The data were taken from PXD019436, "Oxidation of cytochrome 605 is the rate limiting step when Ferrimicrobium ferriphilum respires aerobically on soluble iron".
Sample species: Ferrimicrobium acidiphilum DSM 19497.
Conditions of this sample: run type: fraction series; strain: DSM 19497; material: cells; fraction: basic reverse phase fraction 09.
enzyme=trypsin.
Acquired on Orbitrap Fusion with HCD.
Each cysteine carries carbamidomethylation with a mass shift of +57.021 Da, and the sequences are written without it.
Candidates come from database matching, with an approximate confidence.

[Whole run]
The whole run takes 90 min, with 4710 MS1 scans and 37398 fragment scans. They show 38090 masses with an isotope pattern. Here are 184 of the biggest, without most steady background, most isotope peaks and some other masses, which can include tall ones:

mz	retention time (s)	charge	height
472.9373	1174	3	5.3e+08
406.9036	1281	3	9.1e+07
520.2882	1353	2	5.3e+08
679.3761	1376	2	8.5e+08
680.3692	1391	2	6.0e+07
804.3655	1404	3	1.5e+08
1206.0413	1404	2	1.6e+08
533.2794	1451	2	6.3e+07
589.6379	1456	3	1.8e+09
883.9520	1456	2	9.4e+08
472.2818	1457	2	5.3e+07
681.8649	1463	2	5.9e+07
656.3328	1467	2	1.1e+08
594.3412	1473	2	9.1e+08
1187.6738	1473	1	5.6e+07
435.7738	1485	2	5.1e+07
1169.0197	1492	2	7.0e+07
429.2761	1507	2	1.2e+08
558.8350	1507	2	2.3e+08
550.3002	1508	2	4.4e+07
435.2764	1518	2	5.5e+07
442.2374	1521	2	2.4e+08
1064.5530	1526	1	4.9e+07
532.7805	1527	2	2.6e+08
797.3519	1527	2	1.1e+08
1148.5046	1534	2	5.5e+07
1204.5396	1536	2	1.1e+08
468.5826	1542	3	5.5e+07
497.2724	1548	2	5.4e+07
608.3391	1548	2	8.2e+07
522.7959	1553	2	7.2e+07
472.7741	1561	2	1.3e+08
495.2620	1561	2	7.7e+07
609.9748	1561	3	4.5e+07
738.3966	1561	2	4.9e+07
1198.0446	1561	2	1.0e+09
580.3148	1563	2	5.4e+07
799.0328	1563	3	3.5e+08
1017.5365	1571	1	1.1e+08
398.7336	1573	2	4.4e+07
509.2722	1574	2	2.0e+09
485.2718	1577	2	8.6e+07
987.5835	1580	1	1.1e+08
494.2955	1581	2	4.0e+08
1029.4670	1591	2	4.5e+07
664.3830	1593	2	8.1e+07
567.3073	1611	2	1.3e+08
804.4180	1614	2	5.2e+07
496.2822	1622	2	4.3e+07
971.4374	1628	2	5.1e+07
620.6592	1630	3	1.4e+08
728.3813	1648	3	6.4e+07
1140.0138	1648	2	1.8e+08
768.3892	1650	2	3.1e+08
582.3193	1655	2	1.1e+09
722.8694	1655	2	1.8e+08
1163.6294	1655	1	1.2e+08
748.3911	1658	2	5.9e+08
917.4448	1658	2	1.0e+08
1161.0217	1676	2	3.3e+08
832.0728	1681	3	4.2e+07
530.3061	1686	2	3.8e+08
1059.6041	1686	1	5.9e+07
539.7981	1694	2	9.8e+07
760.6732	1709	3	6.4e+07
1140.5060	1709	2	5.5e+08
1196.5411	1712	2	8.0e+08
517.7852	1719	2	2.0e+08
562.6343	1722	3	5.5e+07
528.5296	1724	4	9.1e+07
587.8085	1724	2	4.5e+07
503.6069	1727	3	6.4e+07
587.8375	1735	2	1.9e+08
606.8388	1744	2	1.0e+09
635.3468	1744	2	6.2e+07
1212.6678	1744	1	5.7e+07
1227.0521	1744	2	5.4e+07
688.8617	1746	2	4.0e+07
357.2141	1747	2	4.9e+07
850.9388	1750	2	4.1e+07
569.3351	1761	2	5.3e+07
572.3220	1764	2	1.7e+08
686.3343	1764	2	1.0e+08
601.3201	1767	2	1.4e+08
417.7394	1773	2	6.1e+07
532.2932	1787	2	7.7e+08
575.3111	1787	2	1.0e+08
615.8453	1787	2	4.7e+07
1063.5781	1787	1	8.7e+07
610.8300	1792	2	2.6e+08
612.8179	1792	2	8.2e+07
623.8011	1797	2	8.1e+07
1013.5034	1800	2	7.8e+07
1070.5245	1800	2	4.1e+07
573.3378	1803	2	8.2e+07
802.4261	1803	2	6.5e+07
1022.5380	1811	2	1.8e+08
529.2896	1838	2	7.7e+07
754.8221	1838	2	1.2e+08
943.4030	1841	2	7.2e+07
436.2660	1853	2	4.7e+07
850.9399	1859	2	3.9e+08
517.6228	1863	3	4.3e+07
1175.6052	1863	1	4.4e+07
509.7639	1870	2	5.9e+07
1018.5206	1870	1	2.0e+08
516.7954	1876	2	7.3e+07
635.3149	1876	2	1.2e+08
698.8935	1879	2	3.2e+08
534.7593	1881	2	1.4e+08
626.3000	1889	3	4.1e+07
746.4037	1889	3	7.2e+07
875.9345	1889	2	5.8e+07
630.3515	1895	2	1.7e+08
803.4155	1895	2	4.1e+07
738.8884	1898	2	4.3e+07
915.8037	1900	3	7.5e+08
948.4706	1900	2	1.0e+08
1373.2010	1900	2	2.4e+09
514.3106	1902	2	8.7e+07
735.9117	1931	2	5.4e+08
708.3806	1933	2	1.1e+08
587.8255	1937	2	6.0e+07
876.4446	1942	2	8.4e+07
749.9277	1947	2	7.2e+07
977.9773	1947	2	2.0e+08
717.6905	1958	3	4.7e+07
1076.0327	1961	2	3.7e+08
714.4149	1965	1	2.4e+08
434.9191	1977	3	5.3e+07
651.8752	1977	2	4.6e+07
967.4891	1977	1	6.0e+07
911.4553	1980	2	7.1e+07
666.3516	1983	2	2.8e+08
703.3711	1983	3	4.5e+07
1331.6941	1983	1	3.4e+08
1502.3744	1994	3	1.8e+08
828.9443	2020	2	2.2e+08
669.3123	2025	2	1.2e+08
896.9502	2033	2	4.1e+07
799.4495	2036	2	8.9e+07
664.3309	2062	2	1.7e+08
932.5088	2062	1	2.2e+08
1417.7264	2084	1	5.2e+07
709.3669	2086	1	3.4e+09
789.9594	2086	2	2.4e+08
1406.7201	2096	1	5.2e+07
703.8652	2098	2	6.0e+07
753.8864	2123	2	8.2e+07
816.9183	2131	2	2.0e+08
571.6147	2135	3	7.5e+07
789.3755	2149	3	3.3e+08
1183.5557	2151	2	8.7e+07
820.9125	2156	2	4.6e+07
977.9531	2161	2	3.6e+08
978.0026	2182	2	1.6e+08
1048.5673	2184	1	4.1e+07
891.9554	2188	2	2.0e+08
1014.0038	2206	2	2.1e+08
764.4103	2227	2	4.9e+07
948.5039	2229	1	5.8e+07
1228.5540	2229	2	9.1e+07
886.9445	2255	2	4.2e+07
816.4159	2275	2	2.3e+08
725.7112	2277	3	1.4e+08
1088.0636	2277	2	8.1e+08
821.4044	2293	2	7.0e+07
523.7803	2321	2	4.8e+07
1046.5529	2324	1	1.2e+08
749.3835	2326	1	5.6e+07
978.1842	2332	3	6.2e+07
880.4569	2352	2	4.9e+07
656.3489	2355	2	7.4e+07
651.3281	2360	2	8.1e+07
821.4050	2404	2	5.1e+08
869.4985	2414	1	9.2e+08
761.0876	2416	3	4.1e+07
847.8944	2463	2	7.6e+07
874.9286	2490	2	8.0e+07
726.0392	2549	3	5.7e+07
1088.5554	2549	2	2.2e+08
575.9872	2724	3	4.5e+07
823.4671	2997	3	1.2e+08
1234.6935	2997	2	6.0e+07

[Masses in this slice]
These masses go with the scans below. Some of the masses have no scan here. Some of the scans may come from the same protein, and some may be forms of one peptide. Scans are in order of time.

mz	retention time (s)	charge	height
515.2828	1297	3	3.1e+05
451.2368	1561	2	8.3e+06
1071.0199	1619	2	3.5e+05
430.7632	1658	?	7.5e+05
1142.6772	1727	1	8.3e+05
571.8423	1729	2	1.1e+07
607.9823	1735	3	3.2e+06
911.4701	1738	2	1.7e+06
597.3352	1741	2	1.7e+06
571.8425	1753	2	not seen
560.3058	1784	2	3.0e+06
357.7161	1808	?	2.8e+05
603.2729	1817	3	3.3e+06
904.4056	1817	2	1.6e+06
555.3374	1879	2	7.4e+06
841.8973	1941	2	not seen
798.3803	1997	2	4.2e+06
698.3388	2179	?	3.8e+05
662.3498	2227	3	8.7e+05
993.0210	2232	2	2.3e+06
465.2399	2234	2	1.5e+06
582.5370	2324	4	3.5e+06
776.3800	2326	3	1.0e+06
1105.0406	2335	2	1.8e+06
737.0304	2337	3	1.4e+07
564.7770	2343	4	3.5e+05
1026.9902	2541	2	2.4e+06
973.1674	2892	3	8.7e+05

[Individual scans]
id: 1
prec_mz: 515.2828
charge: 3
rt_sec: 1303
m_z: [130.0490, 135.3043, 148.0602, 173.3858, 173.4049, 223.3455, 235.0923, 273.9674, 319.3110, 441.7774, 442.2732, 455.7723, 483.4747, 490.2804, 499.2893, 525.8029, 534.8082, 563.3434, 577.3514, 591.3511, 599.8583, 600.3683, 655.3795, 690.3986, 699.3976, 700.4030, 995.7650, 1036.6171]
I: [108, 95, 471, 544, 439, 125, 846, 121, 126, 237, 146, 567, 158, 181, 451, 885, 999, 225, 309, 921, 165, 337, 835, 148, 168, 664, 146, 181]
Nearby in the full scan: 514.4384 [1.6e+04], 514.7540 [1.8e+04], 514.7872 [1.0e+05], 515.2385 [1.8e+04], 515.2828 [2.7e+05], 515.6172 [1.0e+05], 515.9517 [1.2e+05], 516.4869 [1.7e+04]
Suggested sequence: RAHVVHPISALQSE (very high, 99%)
Explained peaks: y1-H2O at 130.0490 | y1 at 148.0602 | y2 at 235.0923 | b8²⁺ at 455.7723 | b9-H2O²⁺ at 490.2804 | b9²⁺ at 499.2893 | b10-H2O²⁺ at 525.8029 | b10²⁺ at 534.8082 | b5 at 563.3434 | b11²⁺ at 591.3511 | b12²⁺ at 655.3795 | b6 at 700.4030

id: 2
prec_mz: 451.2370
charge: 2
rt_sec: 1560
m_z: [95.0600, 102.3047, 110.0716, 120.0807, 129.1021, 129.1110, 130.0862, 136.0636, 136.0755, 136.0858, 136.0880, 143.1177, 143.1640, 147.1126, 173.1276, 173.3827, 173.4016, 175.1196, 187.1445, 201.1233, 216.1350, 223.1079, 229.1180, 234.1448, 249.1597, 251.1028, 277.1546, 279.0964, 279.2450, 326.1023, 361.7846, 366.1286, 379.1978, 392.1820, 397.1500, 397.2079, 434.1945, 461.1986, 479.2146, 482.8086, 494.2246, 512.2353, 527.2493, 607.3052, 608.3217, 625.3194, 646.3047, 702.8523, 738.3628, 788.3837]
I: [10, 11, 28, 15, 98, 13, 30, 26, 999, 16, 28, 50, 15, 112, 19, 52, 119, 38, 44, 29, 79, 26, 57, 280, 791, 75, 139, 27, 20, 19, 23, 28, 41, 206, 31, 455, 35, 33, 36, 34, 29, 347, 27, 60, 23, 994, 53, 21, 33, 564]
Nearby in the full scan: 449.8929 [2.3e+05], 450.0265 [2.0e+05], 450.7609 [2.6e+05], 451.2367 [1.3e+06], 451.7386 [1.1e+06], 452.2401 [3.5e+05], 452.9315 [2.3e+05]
Suggested sequence: LYLDYSK (very high, 99%)
Explained peaks: y1-H2O at 129.1021 | y1-NH3 at 130.0862 | Imm-Y at 136.0755 | y1 at 147.1126 | int. LD-CO at 201.1233 | y2-H2O at 216.1350 | int. YS-CO at 223.1079 | int. LD at 229.1180 | y2 at 234.1448 | a2 at 249.1597 | int. YS at 251.1028 | b2 at 277.1546 | int. DY at 279.0964 | int. DYS at 366.1286 | y3-H2O at 379.1978 | int. YLD at 392.1820 | y3 at 397.2079 | int. LDYS at 479.2146 | y4-H2O at 494.2246 | y4 at 512.2353 | y5-H2O at 607.3052 | y5 at 625.3194 | y6 at 788.3837

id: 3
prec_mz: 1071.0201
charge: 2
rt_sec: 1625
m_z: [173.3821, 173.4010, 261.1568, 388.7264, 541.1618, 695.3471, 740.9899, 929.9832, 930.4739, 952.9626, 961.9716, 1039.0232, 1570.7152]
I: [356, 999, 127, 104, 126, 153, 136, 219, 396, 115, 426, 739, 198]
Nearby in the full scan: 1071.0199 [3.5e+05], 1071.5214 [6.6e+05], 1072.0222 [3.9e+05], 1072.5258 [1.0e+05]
Suggested sequence: AFPVGVTAGDRYPDM(ox)STVNK (low, 60%)
Explained peaks: y2 at 261.1568 | y6 at 695.3471 | y18-H2O²⁺ at 952.9626 | y18²⁺ at 961.9716 | precursor-CH4SO²⁺ at 1039.0232 | y14 at 1570.7152

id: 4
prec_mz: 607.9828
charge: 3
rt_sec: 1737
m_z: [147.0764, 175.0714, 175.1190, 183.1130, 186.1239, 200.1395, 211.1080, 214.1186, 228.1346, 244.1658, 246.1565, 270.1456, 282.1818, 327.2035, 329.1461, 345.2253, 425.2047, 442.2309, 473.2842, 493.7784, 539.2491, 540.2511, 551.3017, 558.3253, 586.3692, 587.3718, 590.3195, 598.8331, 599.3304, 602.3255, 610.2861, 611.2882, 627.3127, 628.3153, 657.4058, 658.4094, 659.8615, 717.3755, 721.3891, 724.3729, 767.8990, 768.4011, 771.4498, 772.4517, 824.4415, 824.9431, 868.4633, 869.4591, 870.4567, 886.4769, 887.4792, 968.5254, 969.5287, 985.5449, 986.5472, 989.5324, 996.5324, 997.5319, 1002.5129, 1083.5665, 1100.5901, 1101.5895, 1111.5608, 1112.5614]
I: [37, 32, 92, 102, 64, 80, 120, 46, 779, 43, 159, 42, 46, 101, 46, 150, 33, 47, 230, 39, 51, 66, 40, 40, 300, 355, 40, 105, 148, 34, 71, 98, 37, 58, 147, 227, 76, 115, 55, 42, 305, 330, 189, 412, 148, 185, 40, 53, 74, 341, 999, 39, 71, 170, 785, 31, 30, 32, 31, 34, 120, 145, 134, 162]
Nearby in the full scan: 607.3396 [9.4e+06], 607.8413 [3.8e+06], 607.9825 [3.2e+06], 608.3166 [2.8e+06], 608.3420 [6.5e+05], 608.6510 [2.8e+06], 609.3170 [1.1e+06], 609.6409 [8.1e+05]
Suggested sequence: SSLTDDRVNLYLSNPK (high, 90%)
Explained peaks: a2 at 147.0764 | b2 at 175.0714 | y4-H2O²⁺ at 214.1186 | y2 at 244.1658 | b3-H2O at 270.1456 | y5 at 558.3253 | y11²⁺ at 659.8615 | y12²⁺ at 717.3755 | y6 at 721.3891 | y13²⁺ at 767.8990 | y13²⁺ iso1 at 768.4011 | y14²⁺ at 824.4415 | y14²⁺ iso1 at 824.9431
Probable second peptide in the scan: LNVDNALQVAR (2+, m/z 606.84): y1 at 175.1190 | b2 at 228.1346 | y2 at 246.1565 | b3 at 327.2035 | y3 at 345.2253 | b4 at 442.2309 | y4 at 473.2842 | y5 at 586.3692 | b6 at 627.3127 | y6 at 657.4058 | y7 at 771.4498 | y8 at 886.4769 | y9 at 985.5449

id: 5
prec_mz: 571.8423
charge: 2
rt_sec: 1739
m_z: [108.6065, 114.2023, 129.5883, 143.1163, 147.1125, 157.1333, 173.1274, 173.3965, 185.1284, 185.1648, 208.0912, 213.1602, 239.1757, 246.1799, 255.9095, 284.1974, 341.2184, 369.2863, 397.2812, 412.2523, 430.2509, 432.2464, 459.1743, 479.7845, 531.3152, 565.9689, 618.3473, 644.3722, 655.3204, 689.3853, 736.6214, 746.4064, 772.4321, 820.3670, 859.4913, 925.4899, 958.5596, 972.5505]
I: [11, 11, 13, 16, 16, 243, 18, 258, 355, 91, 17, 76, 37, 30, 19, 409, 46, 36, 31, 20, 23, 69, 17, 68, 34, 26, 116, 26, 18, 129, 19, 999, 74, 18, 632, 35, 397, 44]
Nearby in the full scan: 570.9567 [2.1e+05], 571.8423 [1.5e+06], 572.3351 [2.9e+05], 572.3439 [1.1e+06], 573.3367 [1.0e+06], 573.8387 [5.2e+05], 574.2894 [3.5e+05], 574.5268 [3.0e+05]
Suggested sequence: AIVLGASVGEVK (very high, 99%)
Explained peaks: y1 at 147.1125 | a2 at 157.1333 | b2 at 185.1284 | int. IV-CO at 185.1648 | int. IV at 213.1602 | y2 at 246.1799 | b3 at 284.1974 | int. VLGA at 341.2184 | a4 at 369.2863 | b4 at 397.2812 | y9²⁺ at 430.2509 | y4 at 432.2464 | y10²⁺ at 479.7845 | y5 at 531.3152 | y6 at 618.3473 | y7 at 689.3853 | y8 at 746.4064 | y9 at 859.4913 | y10 at 958.5596

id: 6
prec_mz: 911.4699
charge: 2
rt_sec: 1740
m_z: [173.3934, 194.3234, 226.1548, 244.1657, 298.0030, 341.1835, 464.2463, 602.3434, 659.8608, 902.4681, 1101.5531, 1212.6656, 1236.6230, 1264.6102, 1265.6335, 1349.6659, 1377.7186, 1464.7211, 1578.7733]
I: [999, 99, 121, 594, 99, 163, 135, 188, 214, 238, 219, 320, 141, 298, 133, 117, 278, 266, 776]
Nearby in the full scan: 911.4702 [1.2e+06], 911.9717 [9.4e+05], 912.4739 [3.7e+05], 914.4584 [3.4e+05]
Suggested sequence: SSLTDDRVNLYLSNPK (high, 90%)
Explained peaks: y2-H2O at 226.1548 | y2 at 244.1657 | y3-NH3 at 341.1835 | y10²⁺ at 602.3434 | y11²⁺ at 659.8608 | precursor-H2O²⁺ at 902.4681 | b10 at 1101.5531 | a11 at 1236.6230 | b11 at 1264.6102 | b12 at 1377.7186 | b13 at 1464.7211 | b14 at 1578.7733

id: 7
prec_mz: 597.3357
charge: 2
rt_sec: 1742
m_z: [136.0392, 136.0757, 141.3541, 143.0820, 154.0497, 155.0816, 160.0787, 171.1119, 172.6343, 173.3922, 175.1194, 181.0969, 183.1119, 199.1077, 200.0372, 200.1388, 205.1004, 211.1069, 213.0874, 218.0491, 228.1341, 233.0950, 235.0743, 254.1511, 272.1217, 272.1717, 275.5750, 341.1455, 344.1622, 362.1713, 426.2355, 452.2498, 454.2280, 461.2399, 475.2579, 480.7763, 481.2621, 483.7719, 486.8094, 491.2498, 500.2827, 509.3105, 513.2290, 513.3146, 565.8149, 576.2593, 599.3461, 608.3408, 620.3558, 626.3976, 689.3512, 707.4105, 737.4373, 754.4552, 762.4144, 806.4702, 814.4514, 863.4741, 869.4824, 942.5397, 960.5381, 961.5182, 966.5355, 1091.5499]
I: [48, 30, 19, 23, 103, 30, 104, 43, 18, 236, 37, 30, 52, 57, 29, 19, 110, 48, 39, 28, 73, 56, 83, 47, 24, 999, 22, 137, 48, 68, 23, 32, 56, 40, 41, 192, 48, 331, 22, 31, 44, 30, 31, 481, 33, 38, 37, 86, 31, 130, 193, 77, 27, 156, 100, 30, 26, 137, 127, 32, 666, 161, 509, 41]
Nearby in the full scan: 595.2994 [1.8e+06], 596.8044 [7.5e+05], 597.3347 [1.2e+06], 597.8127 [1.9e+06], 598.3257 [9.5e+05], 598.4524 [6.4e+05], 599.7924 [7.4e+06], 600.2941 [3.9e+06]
Suggested sequence: LNPDQLPLGAR (very high, 99%)
Explained peaks: y1 at 175.1194 | a2 at 200.1388 | b2-NH3 at 211.1069 | b2 at 228.1341 | int. PDQ at 341.1455 | y8-H2O²⁺ at 426.2355 | int. PDQL at 454.2280 | y9-NH3²⁺ at 475.2579 | y9²⁺ at 483.7719 | y5 at 513.3146 | y6 at 626.3976 | y7 at 754.4552 | y8 at 869.4824 | y9 at 966.5355

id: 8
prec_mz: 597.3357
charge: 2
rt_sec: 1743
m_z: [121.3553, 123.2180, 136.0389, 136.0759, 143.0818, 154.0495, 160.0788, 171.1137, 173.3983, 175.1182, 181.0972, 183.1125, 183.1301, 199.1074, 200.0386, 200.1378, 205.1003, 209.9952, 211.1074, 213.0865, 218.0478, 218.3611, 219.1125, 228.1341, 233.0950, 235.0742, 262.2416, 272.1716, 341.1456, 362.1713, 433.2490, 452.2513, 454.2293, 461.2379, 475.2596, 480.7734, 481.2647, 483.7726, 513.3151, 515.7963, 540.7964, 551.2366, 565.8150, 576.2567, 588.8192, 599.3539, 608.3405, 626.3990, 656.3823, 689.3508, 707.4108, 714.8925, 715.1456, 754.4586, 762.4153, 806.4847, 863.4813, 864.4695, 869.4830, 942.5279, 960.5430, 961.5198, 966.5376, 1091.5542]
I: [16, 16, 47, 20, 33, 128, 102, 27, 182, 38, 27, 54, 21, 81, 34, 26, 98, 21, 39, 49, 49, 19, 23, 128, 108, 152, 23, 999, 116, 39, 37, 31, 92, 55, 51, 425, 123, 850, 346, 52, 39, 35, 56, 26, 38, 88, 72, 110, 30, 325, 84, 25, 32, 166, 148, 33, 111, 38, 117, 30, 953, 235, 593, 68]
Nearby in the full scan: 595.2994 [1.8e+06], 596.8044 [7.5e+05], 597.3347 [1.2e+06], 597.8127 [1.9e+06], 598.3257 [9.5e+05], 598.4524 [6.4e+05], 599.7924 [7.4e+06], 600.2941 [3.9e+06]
The same precursor as scan 7 and at about the same time. The peaks in common include scan 7's b2, y1, y5, y6, y7, y8, y9 and y9²⁺.
Suggested sequence: LNPDQLPLGAR (very high, 99%)
Explained peaks: y1 at 175.1182 | a2 at 200.1378 | b2-NH3 at 211.1074 | b2 at 228.1341 | int. PDQ at 341.1456 | int. PDQL at 454.2293 | y9-NH3²⁺ at 475.2596 | y9²⁺ at 483.7726 | y5 at 513.3151 | y10²⁺ at 540.7964 | precursor-NH3²⁺ at 588.8192 | y6 at 626.3990 | y7 at 754.4586 | y8 at 869.4830 | y9 at 966.5376

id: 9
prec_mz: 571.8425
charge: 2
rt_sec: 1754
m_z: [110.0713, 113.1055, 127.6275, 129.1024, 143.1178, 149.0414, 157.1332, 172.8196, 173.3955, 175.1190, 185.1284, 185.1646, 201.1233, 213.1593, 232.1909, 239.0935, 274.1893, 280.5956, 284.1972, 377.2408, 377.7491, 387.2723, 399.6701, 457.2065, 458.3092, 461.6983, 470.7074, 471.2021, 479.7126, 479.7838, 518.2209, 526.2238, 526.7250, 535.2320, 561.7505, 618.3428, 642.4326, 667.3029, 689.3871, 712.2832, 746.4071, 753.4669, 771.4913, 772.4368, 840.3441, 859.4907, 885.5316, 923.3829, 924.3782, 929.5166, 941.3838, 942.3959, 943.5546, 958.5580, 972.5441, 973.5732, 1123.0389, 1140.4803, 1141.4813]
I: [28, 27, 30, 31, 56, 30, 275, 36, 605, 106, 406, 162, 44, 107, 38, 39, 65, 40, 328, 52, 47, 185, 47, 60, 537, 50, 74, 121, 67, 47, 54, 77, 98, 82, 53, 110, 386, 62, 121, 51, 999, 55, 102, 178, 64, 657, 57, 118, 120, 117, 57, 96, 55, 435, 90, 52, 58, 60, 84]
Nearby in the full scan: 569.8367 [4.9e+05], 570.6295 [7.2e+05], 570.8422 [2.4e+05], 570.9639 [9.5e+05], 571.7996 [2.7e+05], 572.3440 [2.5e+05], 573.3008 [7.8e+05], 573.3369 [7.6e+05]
Same precursor as scan 5 and at about the same time. Recurring here: scan 5's b2, b3, y6, y7, y8, y9, y10 and y10²⁺.
Suggested sequence: AIVLGASVGEVK (high, 90%)
Explained peaks: y1-H2O at 129.1024 | a2 at 157.1332 | b2 at 185.1284 | int. IV-CO at 185.1646 | int. IV at 213.1593 | b3 at 284.1972 | y10²⁺ at 479.7838 | y6 at 618.3428 | y7 at 689.3871 | y8 at 746.4071 | y9 at 859.4907 | y10 at 958.5580

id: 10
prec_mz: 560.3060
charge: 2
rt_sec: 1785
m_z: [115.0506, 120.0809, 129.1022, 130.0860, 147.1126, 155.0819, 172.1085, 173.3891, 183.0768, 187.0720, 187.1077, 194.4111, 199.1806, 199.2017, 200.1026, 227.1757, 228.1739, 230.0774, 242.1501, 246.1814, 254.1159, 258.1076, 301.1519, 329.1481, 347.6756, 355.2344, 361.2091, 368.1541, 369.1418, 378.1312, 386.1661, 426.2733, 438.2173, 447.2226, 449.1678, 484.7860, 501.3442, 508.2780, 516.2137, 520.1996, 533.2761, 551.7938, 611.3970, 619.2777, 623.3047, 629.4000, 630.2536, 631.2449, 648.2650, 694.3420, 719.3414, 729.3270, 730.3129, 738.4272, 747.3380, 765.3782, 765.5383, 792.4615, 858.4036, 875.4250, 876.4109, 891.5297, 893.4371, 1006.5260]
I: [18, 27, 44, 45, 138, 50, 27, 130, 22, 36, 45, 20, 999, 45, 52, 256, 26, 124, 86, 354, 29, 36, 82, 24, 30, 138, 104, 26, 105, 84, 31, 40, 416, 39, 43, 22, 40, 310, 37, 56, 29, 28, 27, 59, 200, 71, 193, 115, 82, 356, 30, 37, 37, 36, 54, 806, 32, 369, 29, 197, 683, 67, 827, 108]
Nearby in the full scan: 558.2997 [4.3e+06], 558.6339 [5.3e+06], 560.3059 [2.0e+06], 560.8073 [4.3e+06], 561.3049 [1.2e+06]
Suggested sequence: LIQAADFDVK (very high, 99%)
Explained peaks: Imm-F at 120.0809 | y1-H2O at 129.1022 | y1-NH3 at 130.0860 | y1 at 147.1126 | int. QA-CO at 172.1085 | int. AD at 187.0720 | a2 at 199.1806 | int. QA at 200.1026 | b2 at 227.1757 | int. IQ at 242.1501 | y2 at 246.1814 | int. AAD at 258.1076 | y6²⁺ at 347.6756 | b3 at 355.2344 | y3 at 361.2091 | int. DFD at 378.1312 | int. QAAD at 386.1661 | b4 at 426.2733 | y8-H2O²⁺ at 438.2173 | y8²⁺ at 447.2226 | int. ADFD at 449.1678 | y4 at 508.2780 | precursor-NH3²⁺ at 551.7938 | y5 at 623.3047 | y6 at 694.3420 | y7 at 765.3782 | y8-H2O at 875.4250 | y8-NH3 at 876.4109 | y8 at 893.4371 | y9 at 1006.5260

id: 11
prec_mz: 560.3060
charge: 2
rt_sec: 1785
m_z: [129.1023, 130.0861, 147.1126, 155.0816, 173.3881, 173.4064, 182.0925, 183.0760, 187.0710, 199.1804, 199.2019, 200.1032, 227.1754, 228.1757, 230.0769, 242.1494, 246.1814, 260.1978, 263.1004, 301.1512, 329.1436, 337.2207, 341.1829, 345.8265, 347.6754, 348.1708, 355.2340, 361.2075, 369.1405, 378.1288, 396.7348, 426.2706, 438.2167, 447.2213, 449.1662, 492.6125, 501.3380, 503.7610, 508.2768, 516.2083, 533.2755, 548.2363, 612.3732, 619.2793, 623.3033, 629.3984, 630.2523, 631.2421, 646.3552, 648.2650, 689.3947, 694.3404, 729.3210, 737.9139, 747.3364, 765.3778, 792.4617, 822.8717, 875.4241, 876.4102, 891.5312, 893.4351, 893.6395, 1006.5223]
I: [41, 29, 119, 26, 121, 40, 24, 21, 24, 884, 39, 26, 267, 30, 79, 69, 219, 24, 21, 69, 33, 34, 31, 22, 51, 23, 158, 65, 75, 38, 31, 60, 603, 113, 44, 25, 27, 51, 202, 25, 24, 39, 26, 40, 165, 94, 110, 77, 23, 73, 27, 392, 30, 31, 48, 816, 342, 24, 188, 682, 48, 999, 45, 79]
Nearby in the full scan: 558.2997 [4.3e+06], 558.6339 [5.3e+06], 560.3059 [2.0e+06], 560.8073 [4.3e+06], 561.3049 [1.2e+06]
Same precursor as scan 10 and at about the same time. The peaks in common include that scan's y4, y5, y6, y6²⁺, y7, y8, y8²⁺ and y9.
Suggested sequence: LIQAADFDVK (very high, 99%)
Explained peaks: y1-H2O at 129.1023 | y1-NH3 at 130.0861 | y1 at 147.1126 | int. AD at 187.0710 | a2 at 199.1804 | int. QA at 200.1032 | b2 at 227.1754 | int. IQ at 242.1494 | y2 at 246.1814 | int. DF at 263.1004 | b3-H2O at 337.2207 | y6²⁺ at 347.6754 | b3 at 355.2340 | y3 at 361.2075 | int. DFD at 378.1288 | b4 at 426.2706 | y8-H2O²⁺ at 438.2167 | y8²⁺ at 447.2213 | int. ADFD at 449.1662 | y9²⁺ at 503.7610 | y4 at 508.2768 | y5 at 623.3033 | y6 at 694.3404 | y7 at 765.3778 | y8-H2O at 875.4241 | y8-NH3 at 876.4102 | y8 at 893.4351 | y9 at 1006.5223

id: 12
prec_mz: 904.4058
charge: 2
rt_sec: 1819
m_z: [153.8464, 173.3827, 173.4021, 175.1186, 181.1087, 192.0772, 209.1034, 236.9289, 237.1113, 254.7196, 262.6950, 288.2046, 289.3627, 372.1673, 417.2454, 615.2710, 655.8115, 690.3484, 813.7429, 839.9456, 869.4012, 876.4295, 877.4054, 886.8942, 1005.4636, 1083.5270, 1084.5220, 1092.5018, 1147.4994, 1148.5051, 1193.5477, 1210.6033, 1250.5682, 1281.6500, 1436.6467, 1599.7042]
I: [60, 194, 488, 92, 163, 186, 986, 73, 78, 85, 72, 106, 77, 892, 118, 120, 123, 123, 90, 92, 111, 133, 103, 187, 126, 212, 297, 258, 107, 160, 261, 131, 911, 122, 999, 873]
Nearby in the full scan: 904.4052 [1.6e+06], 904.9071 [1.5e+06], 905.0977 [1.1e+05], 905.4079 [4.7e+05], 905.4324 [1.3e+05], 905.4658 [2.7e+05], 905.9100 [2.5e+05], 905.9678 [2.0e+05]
Suggested sequence: AHYWGTSEWSADEIR (very high, 99%)
Explained peaks: y1 at 175.1186 | a2 at 181.1087 | b2 at 209.1034 | y2 at 288.2046 | b3 at 372.1673 | y3 at 417.2454 | b5 at 615.2710 | y6 at 690.3484 | y7 at 876.4295 | y8 at 1005.4636 | y9 at 1092.5018 | y10 at 1193.5477 | y11 at 1250.5682 | y12 at 1436.6467 | y13 at 1599.7042

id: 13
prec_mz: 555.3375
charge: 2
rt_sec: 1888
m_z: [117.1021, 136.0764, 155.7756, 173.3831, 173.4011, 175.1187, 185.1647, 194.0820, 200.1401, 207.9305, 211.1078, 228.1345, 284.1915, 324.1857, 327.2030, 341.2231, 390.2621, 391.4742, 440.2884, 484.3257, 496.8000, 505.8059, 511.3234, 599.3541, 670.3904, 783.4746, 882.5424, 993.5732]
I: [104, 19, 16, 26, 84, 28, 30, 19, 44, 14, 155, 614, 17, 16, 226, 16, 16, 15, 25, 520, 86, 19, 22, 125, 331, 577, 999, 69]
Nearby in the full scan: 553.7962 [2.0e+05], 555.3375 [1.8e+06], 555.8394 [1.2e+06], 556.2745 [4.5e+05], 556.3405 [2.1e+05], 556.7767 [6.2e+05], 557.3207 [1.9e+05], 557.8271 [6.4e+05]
Suggested sequence: VQVLADPLVR (very high, 99%)
Explained peaks: y1 at 175.1187 | a2 at 200.1401 | b2-NH3 at 211.1078 | b2 at 228.1345 | b3 at 327.2030 | b4 at 440.2884 | y4 at 484.3257 | y9-H2O²⁺ at 496.8000 | y9²⁺ at 505.8059 | b5 at 511.3234 | y5 at 599.3541 | y6 at 670.3904 | y7 at 783.4746 | y8 at 882.5424 | y9-NH3 at 993.5732

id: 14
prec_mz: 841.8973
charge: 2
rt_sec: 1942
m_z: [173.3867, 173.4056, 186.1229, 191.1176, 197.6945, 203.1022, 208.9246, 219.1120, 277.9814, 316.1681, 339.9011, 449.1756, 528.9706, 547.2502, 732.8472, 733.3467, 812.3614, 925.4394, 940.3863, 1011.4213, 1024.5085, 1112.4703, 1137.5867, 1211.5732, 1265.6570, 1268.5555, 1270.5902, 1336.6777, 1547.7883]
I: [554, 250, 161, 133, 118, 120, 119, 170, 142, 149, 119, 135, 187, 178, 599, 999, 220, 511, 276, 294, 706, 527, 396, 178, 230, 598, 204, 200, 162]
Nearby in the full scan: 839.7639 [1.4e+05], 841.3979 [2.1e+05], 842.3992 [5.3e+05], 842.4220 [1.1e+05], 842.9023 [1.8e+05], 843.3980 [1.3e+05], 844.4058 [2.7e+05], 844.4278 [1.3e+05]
Suggested sequence: AFPVGVTAGDRYPDMS (high, 90%)
Explained peaks: a2 at 191.1176 | b2 at 219.1120 | b3 at 316.1681 | y4 at 449.1756 | y14²⁺ at 732.8472 | y14²⁺ iso1 at 733.3467 | y8 at 940.3863 | y9 at 1011.4213 | y10 at 1112.4703 | y12 at 1268.5555

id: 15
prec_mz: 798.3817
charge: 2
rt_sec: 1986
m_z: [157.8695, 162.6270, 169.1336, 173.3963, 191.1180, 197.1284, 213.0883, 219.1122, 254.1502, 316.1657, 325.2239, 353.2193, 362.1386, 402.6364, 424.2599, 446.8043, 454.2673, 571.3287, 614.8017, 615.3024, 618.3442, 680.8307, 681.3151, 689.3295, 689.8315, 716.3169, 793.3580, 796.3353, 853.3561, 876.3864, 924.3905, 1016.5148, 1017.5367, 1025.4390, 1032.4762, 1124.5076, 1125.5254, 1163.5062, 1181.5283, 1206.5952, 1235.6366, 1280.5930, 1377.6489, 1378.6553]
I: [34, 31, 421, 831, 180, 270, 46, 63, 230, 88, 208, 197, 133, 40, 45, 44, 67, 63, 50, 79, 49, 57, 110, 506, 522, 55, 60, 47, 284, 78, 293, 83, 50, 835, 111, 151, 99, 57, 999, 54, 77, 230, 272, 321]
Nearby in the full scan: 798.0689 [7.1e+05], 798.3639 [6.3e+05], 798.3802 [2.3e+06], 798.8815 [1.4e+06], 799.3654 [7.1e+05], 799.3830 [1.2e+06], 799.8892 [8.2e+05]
Compared with scan 14, this peptide measures about 87.03 Da lighter. The peaks in common include scan 14's b2 and b3. Moved by the same mass: that scan's y4 to 362.1386 (y3 here), y8 to 853.3561 (y7 here), y9 to 924.3905 (y8 here), y10 to 1025.4390 (y9 here), y12 to 1181.5283 (y11 here).
Suggested sequence: AFPVGVTAGDRYPDM (very high, 99%)
Explained peaks: int. PV-CO at 169.1336 | a2 at 191.1180 | int. PV at 197.1284 | int. PD at 213.0883 | b2 at 219.1122 | int. PVG at 254.1502 | b3 at 316.1657 | int. PVGV at 353.2193 | y3 at 362.1386 | int. PVGVT at 454.2673 | b6 at 571.3287 | y13²⁺ at 689.3295 | y13²⁺ iso1 at 689.8315 | y6 at 796.3353 | y7 at 853.3561 | y8 at 924.3905 | y9 at 1025.4390 | y10 at 1124.5076 | y11-H2O at 1163.5062 | y11 at 1181.5283 | y12 at 1280.5930 | y13 at 1377.6489 | y13 iso1 at 1378.6553

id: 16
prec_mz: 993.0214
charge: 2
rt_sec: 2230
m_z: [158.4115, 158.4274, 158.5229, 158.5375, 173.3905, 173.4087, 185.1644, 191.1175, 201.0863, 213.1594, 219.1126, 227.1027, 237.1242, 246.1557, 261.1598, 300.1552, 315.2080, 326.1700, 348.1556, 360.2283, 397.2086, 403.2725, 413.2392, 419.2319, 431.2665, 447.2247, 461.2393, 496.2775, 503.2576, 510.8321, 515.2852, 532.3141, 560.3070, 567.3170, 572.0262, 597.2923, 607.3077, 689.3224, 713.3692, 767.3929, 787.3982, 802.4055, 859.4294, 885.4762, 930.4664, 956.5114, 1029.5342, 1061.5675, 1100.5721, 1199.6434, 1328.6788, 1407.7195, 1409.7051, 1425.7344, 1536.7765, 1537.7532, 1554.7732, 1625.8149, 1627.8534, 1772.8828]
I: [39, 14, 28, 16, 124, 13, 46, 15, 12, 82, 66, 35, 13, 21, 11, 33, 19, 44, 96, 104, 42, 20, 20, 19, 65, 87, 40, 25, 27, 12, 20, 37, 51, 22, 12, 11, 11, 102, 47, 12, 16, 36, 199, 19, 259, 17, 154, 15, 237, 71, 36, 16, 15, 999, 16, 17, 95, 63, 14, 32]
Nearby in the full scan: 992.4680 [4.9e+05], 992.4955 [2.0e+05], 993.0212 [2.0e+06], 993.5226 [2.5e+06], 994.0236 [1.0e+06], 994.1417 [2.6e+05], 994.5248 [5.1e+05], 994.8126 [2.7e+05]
Suggested sequence: VIFAEPEVAVAGLGEQEAR (very high, 99%)
Explained peaks: a2 at 185.1644 | int. FA-CO at 191.1175 | int. AE at 201.0863 | b2 at 213.1594 | int. FA at 219.1126 | int. EP at 227.1027 | y2 at 246.1557 | int. IF at 261.1598 | int. EVA at 300.1552 | int. PEV at 326.1700 | int. FAE at 348.1556 | b3 at 360.2283 | int. PEVA at 397.2086 | a4 at 403.2725 | b4 at 431.2665 | int. IFAE at 461.2393 | int. PEVAV at 496.2775 | y4 at 503.2576 | a5 at 532.3141 | b5 at 560.3070 | int. PEVAVA at 567.3170 | y6 at 689.3224 | y14²⁺ at 713.3692 | y7 at 802.4055 | y8 at 859.4294 | b8 at 885.4762 | y9 at 930.4664 | b9 at 956.5114 | y10 at 1029.5342 | y11 at 1100.5721 | y12 at 1199.6434 | y13 at 1328.6788 | y14-H2O at 1407.7195 | y14 at 1425.7344 | y15-H2O at 1536.7765 | y15-NH3 at 1537.7532 | y15 at 1554.7732 | y16 at 1625.8149 | y17 at 1772.8828

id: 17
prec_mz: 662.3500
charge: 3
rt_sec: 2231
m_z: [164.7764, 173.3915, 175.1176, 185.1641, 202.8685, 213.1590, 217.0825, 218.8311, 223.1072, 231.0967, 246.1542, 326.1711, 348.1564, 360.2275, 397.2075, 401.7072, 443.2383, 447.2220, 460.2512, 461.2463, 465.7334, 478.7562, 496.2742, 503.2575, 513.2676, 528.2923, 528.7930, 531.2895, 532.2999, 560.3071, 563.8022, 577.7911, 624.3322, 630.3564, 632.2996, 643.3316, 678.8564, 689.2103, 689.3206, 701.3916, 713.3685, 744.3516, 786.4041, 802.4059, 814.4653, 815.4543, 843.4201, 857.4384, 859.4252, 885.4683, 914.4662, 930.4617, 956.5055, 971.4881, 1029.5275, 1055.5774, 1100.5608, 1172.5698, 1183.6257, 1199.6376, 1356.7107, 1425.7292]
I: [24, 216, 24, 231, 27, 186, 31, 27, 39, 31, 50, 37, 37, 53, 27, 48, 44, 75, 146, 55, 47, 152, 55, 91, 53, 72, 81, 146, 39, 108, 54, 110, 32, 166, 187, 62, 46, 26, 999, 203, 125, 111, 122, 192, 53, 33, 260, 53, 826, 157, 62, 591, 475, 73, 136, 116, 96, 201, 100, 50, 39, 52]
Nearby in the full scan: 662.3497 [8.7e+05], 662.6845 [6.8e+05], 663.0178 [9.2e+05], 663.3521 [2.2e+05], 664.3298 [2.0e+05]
The same neutral mass as scan 16, in a different charge state and at about the same time. Shared peaks include that scan's y7, y8, y9, y10, y11, y12, y14 and y14²⁺.
Suggested sequence: VIFAEPEVAVAGLGEQEAR (very high, 99%)
Explained peaks: y1 at 175.1176 | a2 at 185.1641 | b2 at 213.1590 | y2 at 246.1542 | int. PEV at 326.1711 | int. FAE at 348.1564 | b3 at 360.2275 | int. PEVA at 397.2075 | y7²⁺ at 401.7072 | y9²⁺ at 465.7334 | int. PEVAV at 496.2742 | y4 at 503.2575 | b5 at 560.3071 | y5 at 632.2996 | y6 at 689.3206 | y14²⁺ at 713.3685 | b7 at 786.4041 | y7 at 802.4059 | y8 at 859.4252 | b8 at 885.4683 | y9 at 930.4617 | b9 at 956.5055 | y10 at 1029.5275 | b10 at 1055.5774 | y11 at 1100.5608 | b12 at 1183.6257 | y12 at 1199.6376 | y14 at 1425.7292

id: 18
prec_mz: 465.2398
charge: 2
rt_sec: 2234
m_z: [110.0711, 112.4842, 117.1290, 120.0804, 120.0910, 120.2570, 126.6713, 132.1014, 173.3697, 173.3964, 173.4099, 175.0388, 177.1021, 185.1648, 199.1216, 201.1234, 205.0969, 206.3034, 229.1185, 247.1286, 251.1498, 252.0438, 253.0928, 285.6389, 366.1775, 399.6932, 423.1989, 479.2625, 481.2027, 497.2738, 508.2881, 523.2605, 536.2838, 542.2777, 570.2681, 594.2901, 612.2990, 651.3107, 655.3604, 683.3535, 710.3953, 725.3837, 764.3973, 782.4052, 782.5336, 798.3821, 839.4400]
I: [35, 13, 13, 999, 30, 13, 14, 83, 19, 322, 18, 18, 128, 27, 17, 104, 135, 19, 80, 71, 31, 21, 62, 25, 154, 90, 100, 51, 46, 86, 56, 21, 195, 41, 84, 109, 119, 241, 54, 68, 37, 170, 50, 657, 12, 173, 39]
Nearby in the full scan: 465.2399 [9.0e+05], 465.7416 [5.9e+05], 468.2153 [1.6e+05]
Suggested sequence: FGLDHLDL (very high, 99%)
Explained peaks: Imm-H at 110.0711 | Imm-F at 120.0804 | y1 at 132.1014 | a2 at 177.1021 | b2 at 205.0969 | y2-H2O at 229.1185 | y2 at 247.1286 | int. HL at 251.1498 | int. DH at 253.0928 | b5²⁺ at 285.6389 | int. LDH at 366.1775 | b7²⁺ at 399.6932 | int. GLDH at 423.1989 | y4-H2O at 479.2625 | int. DHLD at 481.2027 | y4 at 497.2738 | b5 at 570.2681 | y5-H2O at 594.2901 | y5 at 612.2990 | a6 at 655.3604 | b6 at 683.3535 | y6 at 725.3837 | y7-H2O at 764.3973 | y7 at 782.4052 | b7 at 798.3821

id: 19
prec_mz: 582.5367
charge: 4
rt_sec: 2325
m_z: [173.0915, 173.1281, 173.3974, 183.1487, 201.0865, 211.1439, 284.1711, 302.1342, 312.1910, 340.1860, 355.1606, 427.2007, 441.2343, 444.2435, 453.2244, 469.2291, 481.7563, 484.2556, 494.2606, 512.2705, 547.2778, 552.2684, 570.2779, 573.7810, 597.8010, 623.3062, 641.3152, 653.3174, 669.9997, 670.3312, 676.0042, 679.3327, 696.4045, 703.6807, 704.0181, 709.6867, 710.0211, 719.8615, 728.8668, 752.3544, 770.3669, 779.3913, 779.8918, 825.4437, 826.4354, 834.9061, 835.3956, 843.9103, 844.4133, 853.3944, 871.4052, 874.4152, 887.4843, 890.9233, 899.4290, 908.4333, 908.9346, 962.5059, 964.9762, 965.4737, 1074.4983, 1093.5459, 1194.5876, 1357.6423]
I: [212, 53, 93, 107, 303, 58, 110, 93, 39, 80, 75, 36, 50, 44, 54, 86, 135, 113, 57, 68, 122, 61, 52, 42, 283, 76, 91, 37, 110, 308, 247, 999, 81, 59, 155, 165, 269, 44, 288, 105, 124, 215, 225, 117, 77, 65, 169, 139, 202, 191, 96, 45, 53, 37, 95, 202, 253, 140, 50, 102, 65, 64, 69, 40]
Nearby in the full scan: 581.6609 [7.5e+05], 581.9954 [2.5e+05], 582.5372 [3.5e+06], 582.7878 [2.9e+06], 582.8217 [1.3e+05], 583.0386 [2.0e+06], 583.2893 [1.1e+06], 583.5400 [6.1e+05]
Suggested sequence: AETPIEETVYTMHELVAEHK (very high, 99%)
Explained peaks: a2 at 173.0915 | int. PI-CO at 183.1487 | b2 at 201.0865 | int. PI at 211.1439 | y2 at 284.1711 | b3 at 302.1342 | int. TPI at 312.1910 | int. PIE at 340.1860 | int. ETPI at 441.2343 | y11³⁺ at 453.2244 | int. PIEE at 469.2291 | y8²⁺ at 481.7563 | y4 at 484.2556 | b5-H2O at 494.2606 | b5 at 512.2705 | y9²⁺ at 547.2778 | int. PIEET at 570.2779 | y10²⁺ at 597.8010 | b6-H2O at 623.3062 | b6 at 641.3152 | y11-H2O²⁺ at 670.3312 | y17³⁺ at 676.0042 | y11²⁺ at 679.3327 | y6 at 696.4045 | y18³⁺ at 709.6867 | y18³⁺ iso1 at 710.0211 | y12-H2O²⁺ at 719.8615 | y12²⁺ at 728.8668 | y13²⁺ at 779.3913 | y13²⁺ iso1 at 779.8918 | y7 at 825.4437 | y14-H2O²⁺ at 834.9061 | y14-NH3²⁺ at 835.3956 | y14²⁺ at 843.9103 | y14²⁺ iso1 at 844.4133 | b8-H2O at 853.3944 | b8 at 871.4052 | y15-H2O²⁺ at 899.4290 | y15²⁺ at 908.4333 | y15²⁺ iso1 at 908.9346 | y8 at 962.5059 | y16²⁺ at 964.9762 | y16²⁺ iso1 at 965.4737 | y9 at 1093.5459 | y10 at 1194.5876

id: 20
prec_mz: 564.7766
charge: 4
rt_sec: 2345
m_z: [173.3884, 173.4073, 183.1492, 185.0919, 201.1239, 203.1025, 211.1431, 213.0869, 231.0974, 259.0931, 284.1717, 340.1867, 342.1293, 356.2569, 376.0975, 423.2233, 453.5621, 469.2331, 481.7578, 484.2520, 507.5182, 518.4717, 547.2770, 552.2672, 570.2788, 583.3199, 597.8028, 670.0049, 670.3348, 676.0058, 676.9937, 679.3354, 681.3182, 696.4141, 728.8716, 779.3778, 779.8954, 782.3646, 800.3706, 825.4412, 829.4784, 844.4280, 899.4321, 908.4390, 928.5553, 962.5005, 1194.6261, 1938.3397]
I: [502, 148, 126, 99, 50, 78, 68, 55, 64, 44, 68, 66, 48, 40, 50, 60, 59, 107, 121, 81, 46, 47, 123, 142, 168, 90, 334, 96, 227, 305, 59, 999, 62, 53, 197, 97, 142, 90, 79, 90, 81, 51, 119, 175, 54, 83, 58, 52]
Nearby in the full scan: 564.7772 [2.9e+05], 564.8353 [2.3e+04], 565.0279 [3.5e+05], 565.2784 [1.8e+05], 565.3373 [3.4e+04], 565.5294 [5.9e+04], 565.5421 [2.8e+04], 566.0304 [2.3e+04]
Against scan 19, the neutral mass is about 71.04 Da lighter. The peaks in common include scan 19's y8, y8²⁺, y9²⁺, y10²⁺, y11²⁺, y12²⁺, y15²⁺ and y17³⁺. Moved by the same mass: scan 19's b3 to 231.0974 (b2 here), b6 to 570.2788 (b5 here), b8 to 800.3706 (b7 here).
Suggested sequence: ETPIEETVYTMHELVAEHK (very high, 99%)
Explained peaks: int. PI-CO at 183.1492 | int. TV at 201.1239 | a2 at 203.1025 | int. PI at 211.1431 | b2-H2O at 213.0869 | b2 at 231.0974 | int. EE at 259.0931 | y2 at 284.1717 | int. PIE at 340.1867 | b4-H2O at 423.2233 | int. PIEE at 469.2331 | y8²⁺ at 481.7578 | y4 at 484.2520 | y9²⁺ at 547.2770 | b5-H2O at 552.2672 | b5 at 570.2788 | y5 at 583.3199 | y10²⁺ at 597.8028 | y11-H2O²⁺ at 670.3348 | y17³⁺ at 676.0058 | y11²⁺ at 679.3354 | b6-H2O at 681.3182 | y6 at 696.4141 | y12²⁺ at 728.8716 | b7-H2O at 782.3646 | b7 at 800.3706 | y7 at 825.4412 | b8 at 899.4321 | y15²⁺ at 908.4390 | y8 at 962.5005

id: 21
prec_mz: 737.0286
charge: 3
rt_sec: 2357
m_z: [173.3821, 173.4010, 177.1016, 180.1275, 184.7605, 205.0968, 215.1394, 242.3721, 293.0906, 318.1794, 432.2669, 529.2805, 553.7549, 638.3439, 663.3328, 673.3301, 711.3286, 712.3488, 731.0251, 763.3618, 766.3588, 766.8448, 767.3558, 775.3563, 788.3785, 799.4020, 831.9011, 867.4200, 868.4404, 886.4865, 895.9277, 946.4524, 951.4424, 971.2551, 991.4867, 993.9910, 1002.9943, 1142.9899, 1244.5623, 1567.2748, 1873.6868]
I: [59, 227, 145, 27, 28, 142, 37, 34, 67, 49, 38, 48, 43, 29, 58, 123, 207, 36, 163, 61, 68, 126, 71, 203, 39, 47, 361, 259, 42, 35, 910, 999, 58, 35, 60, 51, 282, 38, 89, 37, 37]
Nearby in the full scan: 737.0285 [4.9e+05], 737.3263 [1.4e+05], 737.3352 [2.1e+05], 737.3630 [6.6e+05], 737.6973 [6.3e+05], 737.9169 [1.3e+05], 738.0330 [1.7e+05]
Suggested sequence: GFLTGAIQSIDDLDESDTRR (very high, 99%)
Explained peaks: a2 at 177.1016 | b2 at 205.0968 | int. LT at 215.1394 | b3 at 318.1794 | y3 at 432.2669 | b6-H2O at 529.2805 | y9²⁺ at 553.7549 | y12²⁺ at 711.3286 | precursor-H2O³⁺ at 731.0251 | y6 at 763.3618 | y13-H2O²⁺ at 766.3588 | y13-NH3²⁺ at 766.8448 | y13²⁺ at 775.3563 | y14²⁺ at 831.9011 | y15²⁺ at 867.4200 | y16²⁺ at 895.9277 | y17²⁺ at 946.4524 | y8 at 991.4867 | y18-H2O²⁺ at 993.9910 | y18²⁺ at 1002.9943

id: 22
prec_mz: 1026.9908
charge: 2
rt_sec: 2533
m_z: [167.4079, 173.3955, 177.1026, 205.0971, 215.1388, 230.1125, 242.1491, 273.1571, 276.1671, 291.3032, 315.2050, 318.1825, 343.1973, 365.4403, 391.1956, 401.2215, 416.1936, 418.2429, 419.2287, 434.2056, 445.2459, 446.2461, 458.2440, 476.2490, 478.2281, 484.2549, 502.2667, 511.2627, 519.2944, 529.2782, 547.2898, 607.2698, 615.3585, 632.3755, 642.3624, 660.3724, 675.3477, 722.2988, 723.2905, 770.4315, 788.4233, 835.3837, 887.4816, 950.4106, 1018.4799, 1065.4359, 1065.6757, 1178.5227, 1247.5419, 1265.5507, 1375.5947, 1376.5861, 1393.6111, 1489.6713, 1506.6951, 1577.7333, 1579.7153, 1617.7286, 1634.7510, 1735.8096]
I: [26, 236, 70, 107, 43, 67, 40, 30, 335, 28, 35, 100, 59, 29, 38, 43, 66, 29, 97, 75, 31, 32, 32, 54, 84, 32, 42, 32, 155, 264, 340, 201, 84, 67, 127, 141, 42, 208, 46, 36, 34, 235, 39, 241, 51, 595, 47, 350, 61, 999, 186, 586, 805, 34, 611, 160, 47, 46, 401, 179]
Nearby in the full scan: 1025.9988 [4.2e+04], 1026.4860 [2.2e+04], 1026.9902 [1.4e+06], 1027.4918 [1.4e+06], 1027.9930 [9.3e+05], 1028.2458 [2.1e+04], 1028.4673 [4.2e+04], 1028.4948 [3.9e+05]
Relative to scan 21, the neutral mass is about 156.10 Da lighter. Shared peaks include that scan's b2 and b3. Shifted by that mass: scan 21's y3 to 276.1671 (y2 here), y6 to 607.2698 (y5 here), y8 to 835.3837 (y7 here).
Suggested sequence: GFLTGAIQSIDDLDESDTR (very high, 99%)
Explained peaks: a2 at 177.1026 | b2 at 205.0971 | int. LT at 215.1388 | int. TGA at 230.1125 | int. IQ at 242.1491 | y2 at 276.1671 | b3 at 318.1825 | int. LTGA at 343.1973 | y3 at 391.1956 | b4-H2O at 401.2215 | b4 at 419.2287 | b5-H2O at 458.2440 | b5 at 476.2490 | y4 at 478.2281 | a6 at 519.2944 | b6-H2O at 529.2782 | b6 at 547.2898 | y5 at 607.2698 | a7 at 632.3755 | b7-H2O at 642.3624 | b7 at 660.3724 | y6 at 722.2988 | b8-H2O at 770.4315 | b8 at 788.4233 | y7 at 835.3837 | y8 at 950.4106 | precursor-NH3²⁺ at 1018.4799 | y9 at 1065.4359 | y10 at 1178.5227 | y11-H2O at 1247.5419 | y11 at 1265.5507 | y12-H2O at 1375.5947 | y12-NH3 at 1376.5861 | y12 at 1393.6111 | y13-NH3 at 1489.6713 | y13 at 1506.6951 | y14 at 1577.7333 | y15-NH3 at 1617.7286 | y15 at 1634.7510 | y16 at 1735.8096

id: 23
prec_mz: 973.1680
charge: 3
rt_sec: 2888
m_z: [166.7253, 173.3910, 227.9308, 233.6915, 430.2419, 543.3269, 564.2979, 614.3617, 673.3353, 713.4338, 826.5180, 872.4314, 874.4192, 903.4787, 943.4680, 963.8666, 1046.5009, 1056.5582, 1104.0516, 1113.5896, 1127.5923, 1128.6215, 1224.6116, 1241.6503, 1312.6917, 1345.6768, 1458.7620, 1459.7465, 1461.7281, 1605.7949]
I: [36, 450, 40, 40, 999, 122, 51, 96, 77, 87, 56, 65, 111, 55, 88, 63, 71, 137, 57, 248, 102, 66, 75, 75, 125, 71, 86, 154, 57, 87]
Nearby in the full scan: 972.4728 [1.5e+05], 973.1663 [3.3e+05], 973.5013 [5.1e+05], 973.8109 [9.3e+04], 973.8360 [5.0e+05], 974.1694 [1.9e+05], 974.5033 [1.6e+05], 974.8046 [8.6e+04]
Suggested sequence: KSCTPAQVALAW(diox)LFAQGDDIVAIPGTR (high, 90%)
Explained peaks: y4 at 430.2419 | y5 at 543.3269 | b11²⁺ at 564.2979 | y6 at 614.3617 | b12²⁺ at 673.3353 | y7 at 713.4338 | y8 at 826.5180 | b8 at 872.4314 | b9 at 943.4680 | b19²⁺ at 1046.5009 | b10 at 1056.5582 | y11 at 1113.5896 | b11 at 1127.5923 | y12-NH3 at 1224.6116 | y12 at 1241.6503 | y13 at 1312.6917 | b12 at 1345.6768 | b13 at 1458.7620 | y14 at 1459.7465 | b14 at 1605.7949

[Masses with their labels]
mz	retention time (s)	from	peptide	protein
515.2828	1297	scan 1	RAHVVHPISALQSE	yhdN3
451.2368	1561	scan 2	LYLDYSK	DUF4232 domain-containing protein (A0A0D8FWI2)
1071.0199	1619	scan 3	AFPVGVTAGDRYPDM(ox)STVNK (uncertain)	yhdN3, if the peptide is right
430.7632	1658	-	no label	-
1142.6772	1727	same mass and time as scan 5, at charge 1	AIVLGASVGEVK	pdhD1
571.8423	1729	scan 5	AIVLGASVGEVK	pdhD1
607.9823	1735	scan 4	SSLTDDRVNLYLSNPK	DUF4232 domain-containing protein (A0A0D8FWI2)
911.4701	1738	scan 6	SSLTDDRVNLYLSNPK	DUF4232 domain-containing protein (A0A0D8FWI2)
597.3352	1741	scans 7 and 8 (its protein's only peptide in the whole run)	LNPDQLPLGAR	cobL (rests on one peptide)
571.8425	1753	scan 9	AIVLGASVGEVK	pdhD1
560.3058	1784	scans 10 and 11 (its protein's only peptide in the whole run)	LIQAADFDVK	clpX (rests on one peptide)
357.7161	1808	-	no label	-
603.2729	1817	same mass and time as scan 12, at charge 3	AHYWGTSEWSADEIR	gpr1
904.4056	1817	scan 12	AHYWGTSEWSADEIR	gpr1
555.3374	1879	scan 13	VQVLADPLVR	proS
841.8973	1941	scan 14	AFPVGVTAGDRYPDMS	yhdN3
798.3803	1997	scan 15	AFPVGVTAGDRYPDM	yhdN3
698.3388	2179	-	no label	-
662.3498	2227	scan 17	VIFAEPEVAVAGLGEQEAR	pdhD1
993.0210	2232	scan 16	VIFAEPEVAVAGLGEQEAR	pdhD1
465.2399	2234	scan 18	FGLDHLDL	gpr1
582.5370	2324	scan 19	AETPIEETVYTMHELVAEHK	gpr1
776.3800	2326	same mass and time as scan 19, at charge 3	AETPIEETVYTMHELVAEHK	gpr1
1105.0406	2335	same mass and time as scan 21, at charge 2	GFLTGAIQSIDDLDESDTRR	yhdN3
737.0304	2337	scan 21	GFLTGAIQSIDDLDESDTRR	yhdN3
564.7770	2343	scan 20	ETPIEETVYTMHELVAEHK	gpr1
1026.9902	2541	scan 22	GFLTGAIQSIDDLDESDTR	yhdN3
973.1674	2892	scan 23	KSCTPAQVALAW(diox)LFAQGDDIVAIPGTR	yhdN3

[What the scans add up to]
- Scans 1, 14, 15, 21, 22 and 23: 6 peptides of General stress protein 69 (yhdN3, A0A0D8FR33). These scans cover residues 163-176, 208-227, 254-280 and 307-322 of its 326 residues. Scan 3 may belong here too.
- Scans 2, 4 and 6: 2 peptides of DUF4232 domain-containing protein (FEAC_09000, A0A0D8FWI2). These scans cover residues 91-97 and 126-141 of its 361 residues.
- Scans 5, 9, 16 and 17: 2 peptides of Dihydrolipoyl dehydrogenase (pdhD1, A0A0D8FUU0). These scans cover residues 353-371 and 391-402 of its 478 residues.
- Scans 12, 18, 19 and 20: 4 peptides of L-glyceraldehyde 3-phosphate reductase (gpr1, A0A0D8FWV0). These scans cover residues 113-120 and 128-162 of its 321 residues.